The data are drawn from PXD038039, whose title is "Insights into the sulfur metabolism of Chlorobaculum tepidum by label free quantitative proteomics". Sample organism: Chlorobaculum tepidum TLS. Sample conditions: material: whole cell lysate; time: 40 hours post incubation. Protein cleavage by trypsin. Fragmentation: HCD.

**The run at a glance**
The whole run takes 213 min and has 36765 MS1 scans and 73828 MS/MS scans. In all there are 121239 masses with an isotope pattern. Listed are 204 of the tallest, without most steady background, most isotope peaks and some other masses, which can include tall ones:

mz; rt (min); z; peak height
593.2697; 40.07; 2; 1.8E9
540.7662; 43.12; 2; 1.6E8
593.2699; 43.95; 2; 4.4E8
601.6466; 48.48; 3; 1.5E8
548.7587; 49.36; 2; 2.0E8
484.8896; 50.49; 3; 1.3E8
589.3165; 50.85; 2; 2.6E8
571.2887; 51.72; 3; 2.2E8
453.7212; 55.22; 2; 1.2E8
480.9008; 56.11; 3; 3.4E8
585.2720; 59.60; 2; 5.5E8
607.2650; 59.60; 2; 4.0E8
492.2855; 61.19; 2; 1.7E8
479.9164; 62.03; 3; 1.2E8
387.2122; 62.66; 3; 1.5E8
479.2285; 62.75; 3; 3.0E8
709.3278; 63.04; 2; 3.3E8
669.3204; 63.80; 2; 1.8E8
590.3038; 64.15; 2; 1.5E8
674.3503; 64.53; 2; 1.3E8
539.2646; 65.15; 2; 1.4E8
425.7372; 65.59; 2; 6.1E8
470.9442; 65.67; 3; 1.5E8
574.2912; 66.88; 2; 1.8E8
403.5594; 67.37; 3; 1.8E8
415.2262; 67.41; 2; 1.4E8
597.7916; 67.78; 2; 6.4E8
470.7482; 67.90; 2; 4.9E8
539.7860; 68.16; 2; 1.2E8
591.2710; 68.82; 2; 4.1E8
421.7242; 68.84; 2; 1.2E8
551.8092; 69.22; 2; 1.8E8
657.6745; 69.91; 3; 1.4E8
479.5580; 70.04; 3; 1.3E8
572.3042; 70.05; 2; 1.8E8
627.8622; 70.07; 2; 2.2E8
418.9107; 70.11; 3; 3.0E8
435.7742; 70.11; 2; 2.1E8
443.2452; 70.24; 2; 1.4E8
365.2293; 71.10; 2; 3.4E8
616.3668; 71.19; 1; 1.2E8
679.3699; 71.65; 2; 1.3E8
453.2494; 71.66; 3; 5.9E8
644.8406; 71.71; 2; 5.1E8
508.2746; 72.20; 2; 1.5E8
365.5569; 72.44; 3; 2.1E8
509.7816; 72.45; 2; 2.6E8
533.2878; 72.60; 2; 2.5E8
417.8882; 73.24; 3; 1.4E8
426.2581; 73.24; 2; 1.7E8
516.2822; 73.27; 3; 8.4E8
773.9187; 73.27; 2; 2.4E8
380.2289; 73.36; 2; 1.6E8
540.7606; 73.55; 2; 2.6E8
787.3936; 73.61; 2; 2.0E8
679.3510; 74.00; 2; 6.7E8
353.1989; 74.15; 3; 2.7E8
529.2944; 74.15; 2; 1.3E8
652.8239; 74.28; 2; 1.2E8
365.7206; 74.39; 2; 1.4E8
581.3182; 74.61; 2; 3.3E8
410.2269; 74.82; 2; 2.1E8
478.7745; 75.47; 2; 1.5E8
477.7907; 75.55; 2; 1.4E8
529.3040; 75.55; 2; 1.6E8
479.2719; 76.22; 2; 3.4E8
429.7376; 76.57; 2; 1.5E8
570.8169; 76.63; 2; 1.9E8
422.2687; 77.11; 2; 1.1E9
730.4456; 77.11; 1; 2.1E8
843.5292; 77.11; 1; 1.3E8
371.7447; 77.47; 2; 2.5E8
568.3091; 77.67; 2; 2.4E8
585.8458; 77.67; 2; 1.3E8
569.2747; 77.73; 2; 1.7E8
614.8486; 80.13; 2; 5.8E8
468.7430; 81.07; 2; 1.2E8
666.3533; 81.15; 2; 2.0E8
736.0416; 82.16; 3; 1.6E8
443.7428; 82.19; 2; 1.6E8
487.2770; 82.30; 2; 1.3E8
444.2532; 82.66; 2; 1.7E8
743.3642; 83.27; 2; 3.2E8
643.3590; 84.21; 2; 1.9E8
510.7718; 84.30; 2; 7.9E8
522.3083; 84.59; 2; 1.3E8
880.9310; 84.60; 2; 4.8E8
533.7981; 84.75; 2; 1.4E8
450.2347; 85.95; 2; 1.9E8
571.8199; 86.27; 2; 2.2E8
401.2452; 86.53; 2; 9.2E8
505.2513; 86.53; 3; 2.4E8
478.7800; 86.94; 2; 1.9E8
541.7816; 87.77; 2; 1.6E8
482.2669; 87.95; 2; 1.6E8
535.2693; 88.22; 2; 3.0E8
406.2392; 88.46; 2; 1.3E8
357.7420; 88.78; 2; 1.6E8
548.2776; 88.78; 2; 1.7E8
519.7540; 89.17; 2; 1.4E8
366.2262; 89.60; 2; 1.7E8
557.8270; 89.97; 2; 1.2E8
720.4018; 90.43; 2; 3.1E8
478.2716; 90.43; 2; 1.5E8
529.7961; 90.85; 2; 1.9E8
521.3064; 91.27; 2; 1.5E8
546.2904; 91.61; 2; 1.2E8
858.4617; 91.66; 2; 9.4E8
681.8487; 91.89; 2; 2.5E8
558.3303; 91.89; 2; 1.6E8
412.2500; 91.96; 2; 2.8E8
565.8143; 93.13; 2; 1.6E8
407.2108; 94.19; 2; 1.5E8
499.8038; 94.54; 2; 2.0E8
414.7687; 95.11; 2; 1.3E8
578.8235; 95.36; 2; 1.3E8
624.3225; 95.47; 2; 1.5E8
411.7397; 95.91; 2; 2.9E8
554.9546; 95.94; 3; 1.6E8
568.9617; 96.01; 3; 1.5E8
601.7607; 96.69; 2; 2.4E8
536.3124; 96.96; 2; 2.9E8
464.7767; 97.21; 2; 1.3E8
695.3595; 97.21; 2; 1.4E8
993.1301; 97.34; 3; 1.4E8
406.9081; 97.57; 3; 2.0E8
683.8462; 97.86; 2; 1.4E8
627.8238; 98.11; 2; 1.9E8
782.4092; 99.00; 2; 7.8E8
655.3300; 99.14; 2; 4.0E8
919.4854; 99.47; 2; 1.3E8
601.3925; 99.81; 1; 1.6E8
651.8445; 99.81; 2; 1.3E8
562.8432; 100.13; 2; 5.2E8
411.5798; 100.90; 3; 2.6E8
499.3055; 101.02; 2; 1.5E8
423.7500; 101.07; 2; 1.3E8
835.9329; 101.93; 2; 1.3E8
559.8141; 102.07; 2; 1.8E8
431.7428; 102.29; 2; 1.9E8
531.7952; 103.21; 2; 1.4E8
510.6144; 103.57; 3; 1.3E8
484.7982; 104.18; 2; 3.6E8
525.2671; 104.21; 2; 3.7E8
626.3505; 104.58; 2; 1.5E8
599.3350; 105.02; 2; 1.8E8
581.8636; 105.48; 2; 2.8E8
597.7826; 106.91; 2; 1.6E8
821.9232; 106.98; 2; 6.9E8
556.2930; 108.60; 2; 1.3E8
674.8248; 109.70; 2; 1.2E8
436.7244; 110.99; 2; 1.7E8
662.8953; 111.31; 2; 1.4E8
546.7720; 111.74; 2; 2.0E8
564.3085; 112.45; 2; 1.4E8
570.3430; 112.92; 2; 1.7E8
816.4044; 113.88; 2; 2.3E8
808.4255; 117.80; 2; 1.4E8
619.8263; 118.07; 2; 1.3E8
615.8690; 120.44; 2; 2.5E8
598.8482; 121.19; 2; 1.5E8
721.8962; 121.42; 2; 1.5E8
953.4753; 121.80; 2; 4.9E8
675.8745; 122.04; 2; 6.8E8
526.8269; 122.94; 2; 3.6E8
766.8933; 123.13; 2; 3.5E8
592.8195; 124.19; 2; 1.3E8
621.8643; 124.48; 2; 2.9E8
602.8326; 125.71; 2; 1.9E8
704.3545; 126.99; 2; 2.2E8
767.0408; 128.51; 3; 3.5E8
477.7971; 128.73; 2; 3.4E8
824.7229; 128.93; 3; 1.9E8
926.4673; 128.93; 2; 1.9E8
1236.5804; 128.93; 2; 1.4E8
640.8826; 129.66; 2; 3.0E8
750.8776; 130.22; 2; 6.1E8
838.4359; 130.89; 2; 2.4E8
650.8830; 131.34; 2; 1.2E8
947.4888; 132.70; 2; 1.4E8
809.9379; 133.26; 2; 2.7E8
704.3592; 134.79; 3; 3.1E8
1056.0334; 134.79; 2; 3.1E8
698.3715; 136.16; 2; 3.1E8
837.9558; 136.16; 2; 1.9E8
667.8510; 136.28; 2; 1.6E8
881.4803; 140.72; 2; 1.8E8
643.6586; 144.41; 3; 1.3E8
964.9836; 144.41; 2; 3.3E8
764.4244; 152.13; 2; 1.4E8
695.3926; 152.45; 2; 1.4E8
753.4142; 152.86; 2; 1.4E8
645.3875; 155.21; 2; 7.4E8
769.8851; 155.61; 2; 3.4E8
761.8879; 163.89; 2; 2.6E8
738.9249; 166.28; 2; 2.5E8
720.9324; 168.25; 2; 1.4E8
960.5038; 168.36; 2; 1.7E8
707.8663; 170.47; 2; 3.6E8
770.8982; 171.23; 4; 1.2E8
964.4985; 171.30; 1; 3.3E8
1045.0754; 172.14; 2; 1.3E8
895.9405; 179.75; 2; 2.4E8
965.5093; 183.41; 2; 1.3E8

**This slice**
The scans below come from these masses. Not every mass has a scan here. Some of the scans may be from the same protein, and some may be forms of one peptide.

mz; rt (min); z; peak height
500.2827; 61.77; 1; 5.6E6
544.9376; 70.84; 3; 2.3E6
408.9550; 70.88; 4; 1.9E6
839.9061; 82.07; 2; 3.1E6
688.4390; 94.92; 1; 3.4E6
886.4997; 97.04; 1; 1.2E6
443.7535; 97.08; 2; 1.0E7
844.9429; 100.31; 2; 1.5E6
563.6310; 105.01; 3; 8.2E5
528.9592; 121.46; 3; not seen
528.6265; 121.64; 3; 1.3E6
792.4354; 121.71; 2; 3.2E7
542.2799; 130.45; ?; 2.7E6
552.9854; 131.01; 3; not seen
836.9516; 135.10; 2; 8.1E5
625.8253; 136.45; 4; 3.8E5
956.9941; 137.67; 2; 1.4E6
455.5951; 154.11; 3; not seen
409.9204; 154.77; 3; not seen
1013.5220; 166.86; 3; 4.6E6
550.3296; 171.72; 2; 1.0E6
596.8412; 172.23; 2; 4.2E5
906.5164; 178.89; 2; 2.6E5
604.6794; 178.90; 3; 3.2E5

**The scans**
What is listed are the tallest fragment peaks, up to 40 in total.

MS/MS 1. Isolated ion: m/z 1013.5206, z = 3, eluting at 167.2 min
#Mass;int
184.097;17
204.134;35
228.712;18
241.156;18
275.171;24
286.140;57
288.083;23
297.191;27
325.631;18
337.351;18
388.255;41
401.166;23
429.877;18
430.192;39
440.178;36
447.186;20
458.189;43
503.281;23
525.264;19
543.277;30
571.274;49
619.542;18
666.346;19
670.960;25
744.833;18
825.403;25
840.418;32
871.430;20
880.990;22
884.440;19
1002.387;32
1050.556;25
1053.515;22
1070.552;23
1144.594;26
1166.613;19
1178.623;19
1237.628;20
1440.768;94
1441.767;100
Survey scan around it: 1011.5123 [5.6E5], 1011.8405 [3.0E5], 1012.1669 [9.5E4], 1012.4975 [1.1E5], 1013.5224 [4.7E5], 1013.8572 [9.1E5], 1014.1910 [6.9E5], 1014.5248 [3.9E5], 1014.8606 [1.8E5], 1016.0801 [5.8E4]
Identified fragments:
ion	m/z
y2	204.134
y3	275.171
y4	388.255
y5	503.281
y11	1144.594
y14	1440.768
b3	286.140
b4	401.166
b5	458.189
b6	571.274
b9	884.440
b5-18	440.178
b7-18	666.346
a5	430.192
a6	543.277
int(GDD)	288.083
int(PAK)	297.191
y14 13C	1441.767
Leading candidate: IGDDGLIEAVATGGESIPAKAEDNVIDLAGK
How sure: probable, 90%
Protein: Dihydroorotase (pyrC, Q8KDK5)

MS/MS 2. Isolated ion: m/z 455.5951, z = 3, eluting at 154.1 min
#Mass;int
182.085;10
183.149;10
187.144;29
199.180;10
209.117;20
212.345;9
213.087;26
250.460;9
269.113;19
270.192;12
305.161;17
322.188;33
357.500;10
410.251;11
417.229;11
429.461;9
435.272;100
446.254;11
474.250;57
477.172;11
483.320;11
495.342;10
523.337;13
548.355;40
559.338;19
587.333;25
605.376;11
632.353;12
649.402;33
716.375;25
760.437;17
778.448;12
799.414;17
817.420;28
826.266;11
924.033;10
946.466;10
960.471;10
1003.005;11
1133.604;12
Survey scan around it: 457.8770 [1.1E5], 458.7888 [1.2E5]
Identified fragments:
ion	m/z
y2	322.188
y3	435.272
y4	548.355
y5	649.402
y6	778.448
b2	270.192
b3	417.229
b3^2	209.117
b4	474.250
b5	587.333
b6	716.375
b7	817.420
y2-17	305.161
y6-18	760.437
b4-64	410.251
b5-64	523.337
b7-18	799.414
a4	446.254
a5	559.338
Leading candidate: RIM[+15.9949]GLETILFR
How sure: confident, 99%
Protein: Dihydroorotase (pyrC, Q8KDK5)

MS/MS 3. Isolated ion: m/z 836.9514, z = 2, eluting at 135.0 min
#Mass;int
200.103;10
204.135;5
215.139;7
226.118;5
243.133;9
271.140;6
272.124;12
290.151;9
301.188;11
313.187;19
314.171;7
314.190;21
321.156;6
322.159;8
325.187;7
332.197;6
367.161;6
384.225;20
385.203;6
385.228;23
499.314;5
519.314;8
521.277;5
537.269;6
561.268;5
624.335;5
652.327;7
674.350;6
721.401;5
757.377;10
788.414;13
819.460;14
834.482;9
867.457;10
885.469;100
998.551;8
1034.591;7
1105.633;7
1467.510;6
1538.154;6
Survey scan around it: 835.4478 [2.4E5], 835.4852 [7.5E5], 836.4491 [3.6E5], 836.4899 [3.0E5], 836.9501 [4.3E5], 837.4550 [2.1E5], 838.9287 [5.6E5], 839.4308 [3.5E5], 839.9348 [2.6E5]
Identified fragments:
ion	m/z
y5	519.314
y8	788.414
y9	885.469
y10	998.551
b3	272.124
b4	385.203
b7	674.350
y9-18	867.457
int(FAA)	290.151
int(AEL)	314.171
int(LFA)	332.197
int(PPGD)	367.161
Leading candidate: AAELFAALPPGDATLSK at M+1
How sure: probable, 90%
Protein: Tetratricopeptide repeat protein (CT0071, Q8KG97)

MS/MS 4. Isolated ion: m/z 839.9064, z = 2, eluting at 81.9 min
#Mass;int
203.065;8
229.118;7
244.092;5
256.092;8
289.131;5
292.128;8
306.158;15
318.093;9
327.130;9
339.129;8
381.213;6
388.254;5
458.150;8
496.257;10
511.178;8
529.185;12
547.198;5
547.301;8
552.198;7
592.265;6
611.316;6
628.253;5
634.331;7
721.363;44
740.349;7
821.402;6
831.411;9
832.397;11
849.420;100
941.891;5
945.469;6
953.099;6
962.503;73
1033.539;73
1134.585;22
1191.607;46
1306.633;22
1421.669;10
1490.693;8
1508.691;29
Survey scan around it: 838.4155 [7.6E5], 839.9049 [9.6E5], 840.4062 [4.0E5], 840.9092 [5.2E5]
Identified fragments:
ion	m/z
y2	306.158
y4	547.301
y5	634.331
y6	721.363
y7	849.420
y8	962.503
y9	1033.539
y10	1134.585
y11	1191.607
y12	1306.633
y13	1421.669
y14	1508.691
y2-17	289.131
y7-18	831.411
y7-17	832.397
y8-17	945.469
y14-18	1490.693
b7-18	628.253
int(SD)	203.065
int(SDD)	318.093
Leading candidate: AVSDDGTAIQSSQIMR
How sure: confident, 99%
Protein: Dihydroorotase (pyrC, Q8KDK5)

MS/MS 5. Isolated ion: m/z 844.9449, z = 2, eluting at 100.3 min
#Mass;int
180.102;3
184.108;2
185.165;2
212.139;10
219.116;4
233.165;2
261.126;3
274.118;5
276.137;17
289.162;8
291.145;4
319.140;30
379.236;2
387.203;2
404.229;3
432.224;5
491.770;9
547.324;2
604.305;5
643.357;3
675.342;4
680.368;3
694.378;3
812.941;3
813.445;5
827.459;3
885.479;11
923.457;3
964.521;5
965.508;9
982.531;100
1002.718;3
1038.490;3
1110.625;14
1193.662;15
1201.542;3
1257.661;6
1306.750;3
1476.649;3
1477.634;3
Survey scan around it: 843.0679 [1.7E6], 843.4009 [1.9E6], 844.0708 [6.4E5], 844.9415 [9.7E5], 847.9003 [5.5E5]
Identified fragments:
ion	m/z
y2	289.162
y5	604.305
y6	675.342
y8	885.479
y9	982.531
y9^2	491.770
y10	1110.625
y11	1257.661
b3	319.140
b4	432.224
y9-18	964.521
y9-17	965.508
y11-64	1193.662
y12-64	1306.750
b6-64	643.357
a3	291.145
a4	404.229
precursor-64^2	812.941
int(IM[+15.9949])	261.126
int(M[+15.9949]K)	276.137
int(PPLA)	379.236
precursor-64^2 13C	813.445
Leading candidate: GNFIM[+15.9949]KPPLASVENR
How sure: confident, 99%
Protein: Dihydroorotase (pyrC, Q8KDK5)

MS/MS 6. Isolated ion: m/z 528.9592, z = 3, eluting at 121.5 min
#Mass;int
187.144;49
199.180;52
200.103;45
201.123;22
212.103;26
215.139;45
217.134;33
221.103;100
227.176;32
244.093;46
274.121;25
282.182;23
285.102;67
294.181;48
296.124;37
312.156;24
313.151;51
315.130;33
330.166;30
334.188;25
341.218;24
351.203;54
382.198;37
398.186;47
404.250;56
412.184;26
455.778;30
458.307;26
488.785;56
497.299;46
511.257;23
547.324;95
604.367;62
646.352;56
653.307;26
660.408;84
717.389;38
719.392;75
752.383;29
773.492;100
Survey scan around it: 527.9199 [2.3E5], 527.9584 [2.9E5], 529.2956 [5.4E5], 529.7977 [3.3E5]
Identified fragments:
ion	m/z
y4	404.250
y6	604.367
y7	719.392
b2	227.176
b3	341.218
a2	199.180
Leading candidate: LLNPAENLDTVGSIK at M+1
How sure: probable, 90%
Protein: Dihydroorotase (pyrC, Q8KDK5)

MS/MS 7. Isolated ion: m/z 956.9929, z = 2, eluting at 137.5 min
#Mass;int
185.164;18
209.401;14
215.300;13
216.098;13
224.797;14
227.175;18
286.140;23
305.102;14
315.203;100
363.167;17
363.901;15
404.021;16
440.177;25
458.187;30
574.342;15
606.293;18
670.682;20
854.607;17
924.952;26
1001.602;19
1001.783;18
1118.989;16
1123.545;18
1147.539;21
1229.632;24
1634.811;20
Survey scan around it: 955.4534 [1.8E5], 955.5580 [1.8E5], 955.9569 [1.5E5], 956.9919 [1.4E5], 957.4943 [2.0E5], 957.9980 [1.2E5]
Relative to scan 1, the neutral mass is about 1125.57 Da lighter. Shared peaks include that scan's b3 and b5. Shifted by that mass: scan 1's y14 to 315.203 (y3 here).
Identified fragments:
ion	m/z
y3	315.203
y13	1229.632
b3	286.140
b5	458.187
b5-18	440.177
int(TGG)	216.098
Leading candidate: IGDDGLIEAVATGGESIPAK
How sure: possible, 60%
Could also be: another sequence or form [possible, 40%]
Protein: Dihydroorotase (pyrC, Q8KDK5), if the peptide is right

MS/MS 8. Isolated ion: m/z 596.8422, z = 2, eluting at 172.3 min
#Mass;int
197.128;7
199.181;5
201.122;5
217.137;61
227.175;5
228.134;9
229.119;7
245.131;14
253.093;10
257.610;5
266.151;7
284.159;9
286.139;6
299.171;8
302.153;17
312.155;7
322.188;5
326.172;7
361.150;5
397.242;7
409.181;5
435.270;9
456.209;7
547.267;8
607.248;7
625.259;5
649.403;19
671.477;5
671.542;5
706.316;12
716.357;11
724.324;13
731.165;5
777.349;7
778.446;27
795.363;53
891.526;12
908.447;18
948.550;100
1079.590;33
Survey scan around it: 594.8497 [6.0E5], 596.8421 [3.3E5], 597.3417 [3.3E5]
Relative to scan 2, this peptide measures about 172.09 Da lighter. Shared peaks include scan 2's y2, y3, y5 and y6. Shifted by that mass: scan 2's b3 to 245.131 (b2 here), b4 to 302.153 (b3 here).
Identified fragments:
ion	m/z
y2	322.188
y3	435.270
y5	649.403
y6	778.446
y7	891.526
y8	948.550
y9	1079.590
b2	245.131
b3	302.153
a2	217.137
int(IL-28)	199.181
int(IL)	227.175
Leading candidate: IMGLETILFR
How sure: confident, 99%
Protein: Dihydroorotase (pyrC, Q8KDK5)

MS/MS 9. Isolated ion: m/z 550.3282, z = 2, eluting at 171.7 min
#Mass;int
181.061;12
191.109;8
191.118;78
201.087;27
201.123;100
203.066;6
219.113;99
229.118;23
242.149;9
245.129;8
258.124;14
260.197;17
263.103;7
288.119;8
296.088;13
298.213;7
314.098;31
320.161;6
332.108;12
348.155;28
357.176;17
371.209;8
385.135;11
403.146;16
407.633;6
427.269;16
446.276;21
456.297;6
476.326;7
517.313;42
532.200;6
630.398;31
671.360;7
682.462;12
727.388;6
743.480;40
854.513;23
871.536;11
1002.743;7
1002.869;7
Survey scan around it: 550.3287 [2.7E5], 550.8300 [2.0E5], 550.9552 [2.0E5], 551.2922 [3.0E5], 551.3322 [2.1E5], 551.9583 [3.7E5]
Identified fragments:
ion	m/z
y2	260.197
y3	446.276
y4	517.313
y5	630.398
y6	743.480
y7	871.536
b2	229.118
b3	357.176
y7-17	854.513
a2	201.123
int(LQ)	242.149
int(AW)	258.124
int(LIA)	298.213
int(IAW)	371.209
Leading candidate: DLQLIAWLK
How sure: confident, 99%
Protein: Dihydroorotase (pyrC, Q8KDK5)

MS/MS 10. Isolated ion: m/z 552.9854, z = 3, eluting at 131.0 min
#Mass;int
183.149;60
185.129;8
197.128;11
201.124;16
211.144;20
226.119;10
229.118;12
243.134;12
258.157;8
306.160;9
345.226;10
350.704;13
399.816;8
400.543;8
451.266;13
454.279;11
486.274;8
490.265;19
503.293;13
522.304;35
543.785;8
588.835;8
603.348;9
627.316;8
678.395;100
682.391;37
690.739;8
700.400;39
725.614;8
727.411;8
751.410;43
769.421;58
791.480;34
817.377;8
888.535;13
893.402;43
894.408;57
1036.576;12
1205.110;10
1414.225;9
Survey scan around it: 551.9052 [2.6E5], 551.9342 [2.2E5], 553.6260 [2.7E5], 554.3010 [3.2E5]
Identified fragments:
ion	m/z
y3	451.266
y4	522.304
y6	678.395
y7	791.480
y8	888.535
y13^2	700.400
b2	258.157
b4	454.279
b6	682.391
b7	769.421
b10	1036.576
b7-18	751.410
int(PL-28)	183.149
int(PV)	197.128
int(ID-28)	201.124
int(PL)	211.144
int(ID)	229.118
Leading candidate: TRPVIDSPLGVAYIR
How sure: confident, 99%
Protein: Dihydroorotase (pyrC, Q8KDK5)

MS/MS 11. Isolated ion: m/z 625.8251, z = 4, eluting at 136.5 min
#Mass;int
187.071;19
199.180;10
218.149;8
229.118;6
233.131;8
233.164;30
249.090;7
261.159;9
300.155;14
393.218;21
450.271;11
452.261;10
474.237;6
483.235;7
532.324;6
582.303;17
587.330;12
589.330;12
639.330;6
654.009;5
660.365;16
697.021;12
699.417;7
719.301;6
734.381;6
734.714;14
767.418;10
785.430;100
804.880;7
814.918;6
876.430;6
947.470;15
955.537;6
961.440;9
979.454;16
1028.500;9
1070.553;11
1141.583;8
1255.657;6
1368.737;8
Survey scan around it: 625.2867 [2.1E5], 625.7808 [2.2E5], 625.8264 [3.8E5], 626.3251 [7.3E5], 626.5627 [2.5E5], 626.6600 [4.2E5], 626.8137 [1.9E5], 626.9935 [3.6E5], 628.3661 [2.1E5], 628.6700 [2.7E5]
Identified fragments:
ion	m/z
y2	218.149
y4	452.261
y8	876.430
y9	947.470
y9^2	474.237
y21^3	734.381
b2	187.071
b3	300.155
b11	1141.583
y21^3 13C	734.714
Leading candidate: DALIEGLRDGTIDAIATDHAPHAK
How sure: probable, 90%
Protein: Dihydroorotase (pyrC, Q8KDK5)
Likely also present: LFTM[+15.9949]LGENGIPTHFVGK, 3+, precursor 626.33. Ions: b2 261.159, y4 450.271, y5 587.330, y7 785.430, y9 955.537, b9 979.454

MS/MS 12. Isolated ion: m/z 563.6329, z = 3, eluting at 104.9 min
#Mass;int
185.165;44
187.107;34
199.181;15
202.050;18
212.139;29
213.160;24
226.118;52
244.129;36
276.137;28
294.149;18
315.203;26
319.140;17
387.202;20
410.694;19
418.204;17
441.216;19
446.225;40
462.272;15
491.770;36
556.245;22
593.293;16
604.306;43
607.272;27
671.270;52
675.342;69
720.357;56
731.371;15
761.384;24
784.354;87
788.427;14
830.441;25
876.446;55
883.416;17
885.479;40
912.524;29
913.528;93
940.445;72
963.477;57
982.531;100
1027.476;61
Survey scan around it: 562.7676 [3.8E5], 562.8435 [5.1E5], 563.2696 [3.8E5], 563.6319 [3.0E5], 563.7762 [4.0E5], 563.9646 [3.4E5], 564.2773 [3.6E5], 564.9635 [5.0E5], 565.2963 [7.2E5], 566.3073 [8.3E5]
Same neutral mass as scan 5, in a different charge state, but 5 min later. Recurring here: scan 5's b3, y5, y6, y8, y9 and y9^2.
Identified fragments:
ion	m/z
y3	418.204
y5	604.306
y6	675.342
y7	788.427
y8	885.479
y9	982.531
y9^2	491.770
b3	319.140
Leading candidate: GNFIM[+15.9949]KPPLASVENR
How sure: confident, 99%
Protein: Dihydroorotase (pyrC, Q8KDK5)
Likely also present: VSGVLDDFM[+15.9949]K, 2+, precursor 563.78. Ions: b2 187.107, b3 244.129, y2 294.149, y3 441.216, y4 556.245, y5 671.270, y6 784.354, y8 940.445, y9 1027.476

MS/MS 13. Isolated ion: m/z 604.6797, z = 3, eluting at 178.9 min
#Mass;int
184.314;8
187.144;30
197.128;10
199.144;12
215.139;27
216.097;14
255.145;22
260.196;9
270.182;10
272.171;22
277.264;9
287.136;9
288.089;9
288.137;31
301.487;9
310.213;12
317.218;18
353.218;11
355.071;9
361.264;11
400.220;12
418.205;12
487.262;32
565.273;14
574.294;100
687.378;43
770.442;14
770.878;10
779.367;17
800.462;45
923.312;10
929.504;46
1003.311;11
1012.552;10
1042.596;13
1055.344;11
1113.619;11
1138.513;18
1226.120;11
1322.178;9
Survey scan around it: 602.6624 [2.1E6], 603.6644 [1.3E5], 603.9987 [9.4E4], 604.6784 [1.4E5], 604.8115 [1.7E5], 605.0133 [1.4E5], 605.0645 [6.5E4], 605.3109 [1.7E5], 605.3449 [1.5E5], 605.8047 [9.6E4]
Identified fragments:
ion	m/z
y2	272.171
y4	487.262
y5	574.294
y6	687.378
y7	800.462
y8	929.504
y9	1042.596
y10	1113.619
b3	270.182
b8	770.442
y2-17	255.145
b4-18	353.218
int(IT-28)	187.144
int(IT-18)	197.128
int(IT)	215.139
int(SQ)	216.097
int(SQA)	287.136
int(LSQA)	400.220
Leading candidate: GVITLSQAIELLSTNPR
How sure: confident, 99%
Protein: Dihydroorotase (pyrC, Q8KDK5)

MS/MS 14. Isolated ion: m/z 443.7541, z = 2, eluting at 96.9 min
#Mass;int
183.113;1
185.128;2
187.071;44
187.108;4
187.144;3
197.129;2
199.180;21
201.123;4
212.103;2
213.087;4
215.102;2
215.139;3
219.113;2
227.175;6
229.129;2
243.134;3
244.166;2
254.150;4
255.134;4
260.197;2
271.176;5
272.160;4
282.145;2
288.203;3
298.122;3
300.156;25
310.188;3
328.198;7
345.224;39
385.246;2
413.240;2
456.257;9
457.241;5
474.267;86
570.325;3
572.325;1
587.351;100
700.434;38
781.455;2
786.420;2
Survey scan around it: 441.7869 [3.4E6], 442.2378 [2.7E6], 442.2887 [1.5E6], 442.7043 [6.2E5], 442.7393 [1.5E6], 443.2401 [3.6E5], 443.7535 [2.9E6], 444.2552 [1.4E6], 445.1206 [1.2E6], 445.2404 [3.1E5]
Identified fragments:
ion	m/z
y2	288.203
y3	345.224
y4	474.267
y5	587.351
y6	700.434
b2	187.071
b3	300.156
b4	413.240
y2-17	271.176
y3-17	328.198
y4-18	456.257
y4-17	457.241
y5-17	570.325
b3-18	282.145
a3	272.160
a4	385.246
int(AL)	185.128
int(LI-28)	199.180
int(IE-28)	215.139
int(LI)	227.175
int(IE)	243.134
Leading candidate: DALIEGLR
How sure: confident, 99%
Protein: Dihydroorotase (pyrC, Q8KDK5)

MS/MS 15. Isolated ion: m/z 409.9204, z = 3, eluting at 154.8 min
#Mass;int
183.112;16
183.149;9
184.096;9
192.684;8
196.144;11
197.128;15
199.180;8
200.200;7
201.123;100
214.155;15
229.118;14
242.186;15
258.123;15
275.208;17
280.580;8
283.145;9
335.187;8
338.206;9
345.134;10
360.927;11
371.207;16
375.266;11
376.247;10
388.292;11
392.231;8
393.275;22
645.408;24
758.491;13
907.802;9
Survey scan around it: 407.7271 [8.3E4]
Relative to scan 9, this peptide measures about 128.10 Da heavier. The peaks in common include scan 9's b2. Moved by the same mass: that scan's y2 to 388.292 (y3 here), y4 to 645.408 (y5 here), y5 to 758.491 (y6 here).
Identified fragments:
ion	m/z
y2	275.208
y3	388.292
y5	645.408
y6	758.491
b2	229.118
a2	201.123
int(LK)	242.186
int(AW)	258.123
int(IAW)	371.207
Leading candidate: DLQLIAWLKK
How sure: confident, 99%
Protein: Dihydroorotase (pyrC, Q8KDK5)

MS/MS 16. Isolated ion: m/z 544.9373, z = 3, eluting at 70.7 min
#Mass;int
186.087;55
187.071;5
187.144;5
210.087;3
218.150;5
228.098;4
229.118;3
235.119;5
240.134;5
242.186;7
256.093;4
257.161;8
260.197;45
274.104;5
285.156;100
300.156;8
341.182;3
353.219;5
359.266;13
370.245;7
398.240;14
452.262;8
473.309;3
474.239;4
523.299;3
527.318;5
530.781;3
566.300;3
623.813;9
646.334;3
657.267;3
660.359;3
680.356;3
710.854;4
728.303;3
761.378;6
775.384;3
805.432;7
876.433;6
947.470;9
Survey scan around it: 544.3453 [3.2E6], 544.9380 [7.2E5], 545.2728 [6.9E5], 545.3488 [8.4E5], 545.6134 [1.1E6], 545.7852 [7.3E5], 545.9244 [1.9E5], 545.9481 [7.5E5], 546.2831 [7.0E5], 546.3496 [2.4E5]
Relative to scan 11, the neutral mass is about 867.48 Da lighter. Recurring here: scan 11's y2, y4, y8, y9 and y9^2. Moved by the same mass: scan 11's b11 to 274.104 (b3 here).
Identified fragments:
ion	m/z
y2	218.150
y4	452.262
y5	523.299
y6	660.359
y7	775.384
y8	876.433
y9	947.470
y9^2	474.239
y10^2	530.781
y11^2	566.300
y12^2	623.813
y13^2	680.356
b3	274.104
b3-18	256.093
Leading candidate: DGTIDAIATDHAPHAK
How sure: confident, 99%
Protein: Dihydroorotase (pyrC, Q8KDK5)

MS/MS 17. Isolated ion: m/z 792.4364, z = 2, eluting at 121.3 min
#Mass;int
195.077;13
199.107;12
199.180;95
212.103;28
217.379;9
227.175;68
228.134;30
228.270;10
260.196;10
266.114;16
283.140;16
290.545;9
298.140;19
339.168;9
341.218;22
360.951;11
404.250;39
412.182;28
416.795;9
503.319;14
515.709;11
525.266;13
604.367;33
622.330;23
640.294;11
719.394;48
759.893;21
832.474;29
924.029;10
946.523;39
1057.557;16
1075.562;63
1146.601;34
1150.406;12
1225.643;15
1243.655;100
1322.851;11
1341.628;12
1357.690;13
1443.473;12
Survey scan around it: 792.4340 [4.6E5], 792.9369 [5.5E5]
Identified fragments:
ion	m/z
y2	260.196
y4	404.250
y5	503.319
y6	604.367
y7	719.394
y8	832.474
y9	946.523
y10	1075.562
y11	1146.601
y12	1243.655
y12^2	622.330
y13	1357.690
b2	227.175
b3	341.218
y10-18	1057.557
y12-18	1225.643
a2	199.180
int(NP)	212.103
int(LN)	228.134
int(NPA)	283.140
int(PAE)	298.140
int(NPAE)	412.182
int(PAENL)	525.266
int(PAENLD)	640.294
Leading candidate: LLNPAENLDTVGSIK
How sure: confident, 99%
Protein: Dihydroorotase (pyrC, Q8KDK5)

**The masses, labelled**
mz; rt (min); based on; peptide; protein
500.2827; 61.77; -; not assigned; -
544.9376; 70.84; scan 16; DGTIDAIATDHAPHAK; pyrC
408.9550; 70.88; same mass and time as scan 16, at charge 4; DGTIDAIATDHAPHAK; pyrC
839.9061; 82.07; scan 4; AVSDDGTAIQSSQIMR; pyrC
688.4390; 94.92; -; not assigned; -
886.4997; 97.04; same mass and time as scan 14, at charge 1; DALIEGLR; pyrC
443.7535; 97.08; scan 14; DALIEGLR; pyrC
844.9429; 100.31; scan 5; GNFIM[+15.9949]KPPLASVENR; pyrC
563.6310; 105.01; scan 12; GNFIM[+15.9949]KPPLASVENR; pyrC
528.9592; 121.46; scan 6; LLNPAENLDTVGSIK at M+1; pyrC
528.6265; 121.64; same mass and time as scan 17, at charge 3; LLNPAENLDTVGSIK; pyrC
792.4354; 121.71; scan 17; LLNPAENLDTVGSIK; pyrC
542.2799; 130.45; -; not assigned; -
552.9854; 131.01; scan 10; TRPVIDSPLGVAYIR; pyrC
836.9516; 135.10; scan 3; AAELFAALPPGDATLSK at M+1; Tetratricopeptide repeat protein (Q8KG97)
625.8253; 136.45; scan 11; DALIEGLRDGTIDAIATDHAPHAK; pyrC
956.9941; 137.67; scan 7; IGDDGLIEAVATGGESIPAK (uncertain); pyrC, if the peptide is right
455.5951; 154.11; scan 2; RIM[+15.9949]GLETILFR; pyrC
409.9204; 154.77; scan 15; DLQLIAWLKK; pyrC
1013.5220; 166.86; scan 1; IGDDGLIEAVATGGESIPAKAEDNVIDLAGK; pyrC
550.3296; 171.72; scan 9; DLQLIAWLK; pyrC
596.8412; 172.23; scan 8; IMGLETILFR; pyrC
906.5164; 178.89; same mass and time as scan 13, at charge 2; GVITLSQAIELLSTNPR; pyrC
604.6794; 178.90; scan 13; GVITLSQAIELLSTNPR; pyrC

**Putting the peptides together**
- Scans 1, 2, 4, 5, 6, 8, 9, 10, 11, 12, 13, 14, 15, 16 and 17: 13 peptides of Dihydroorotase (pyrC, Q8KDK5). These scans cover residues 10-55, 100-114, 152-167, 221-230, 289-327 and 359-386 of its 439 residues. Scan 7 may belong here too.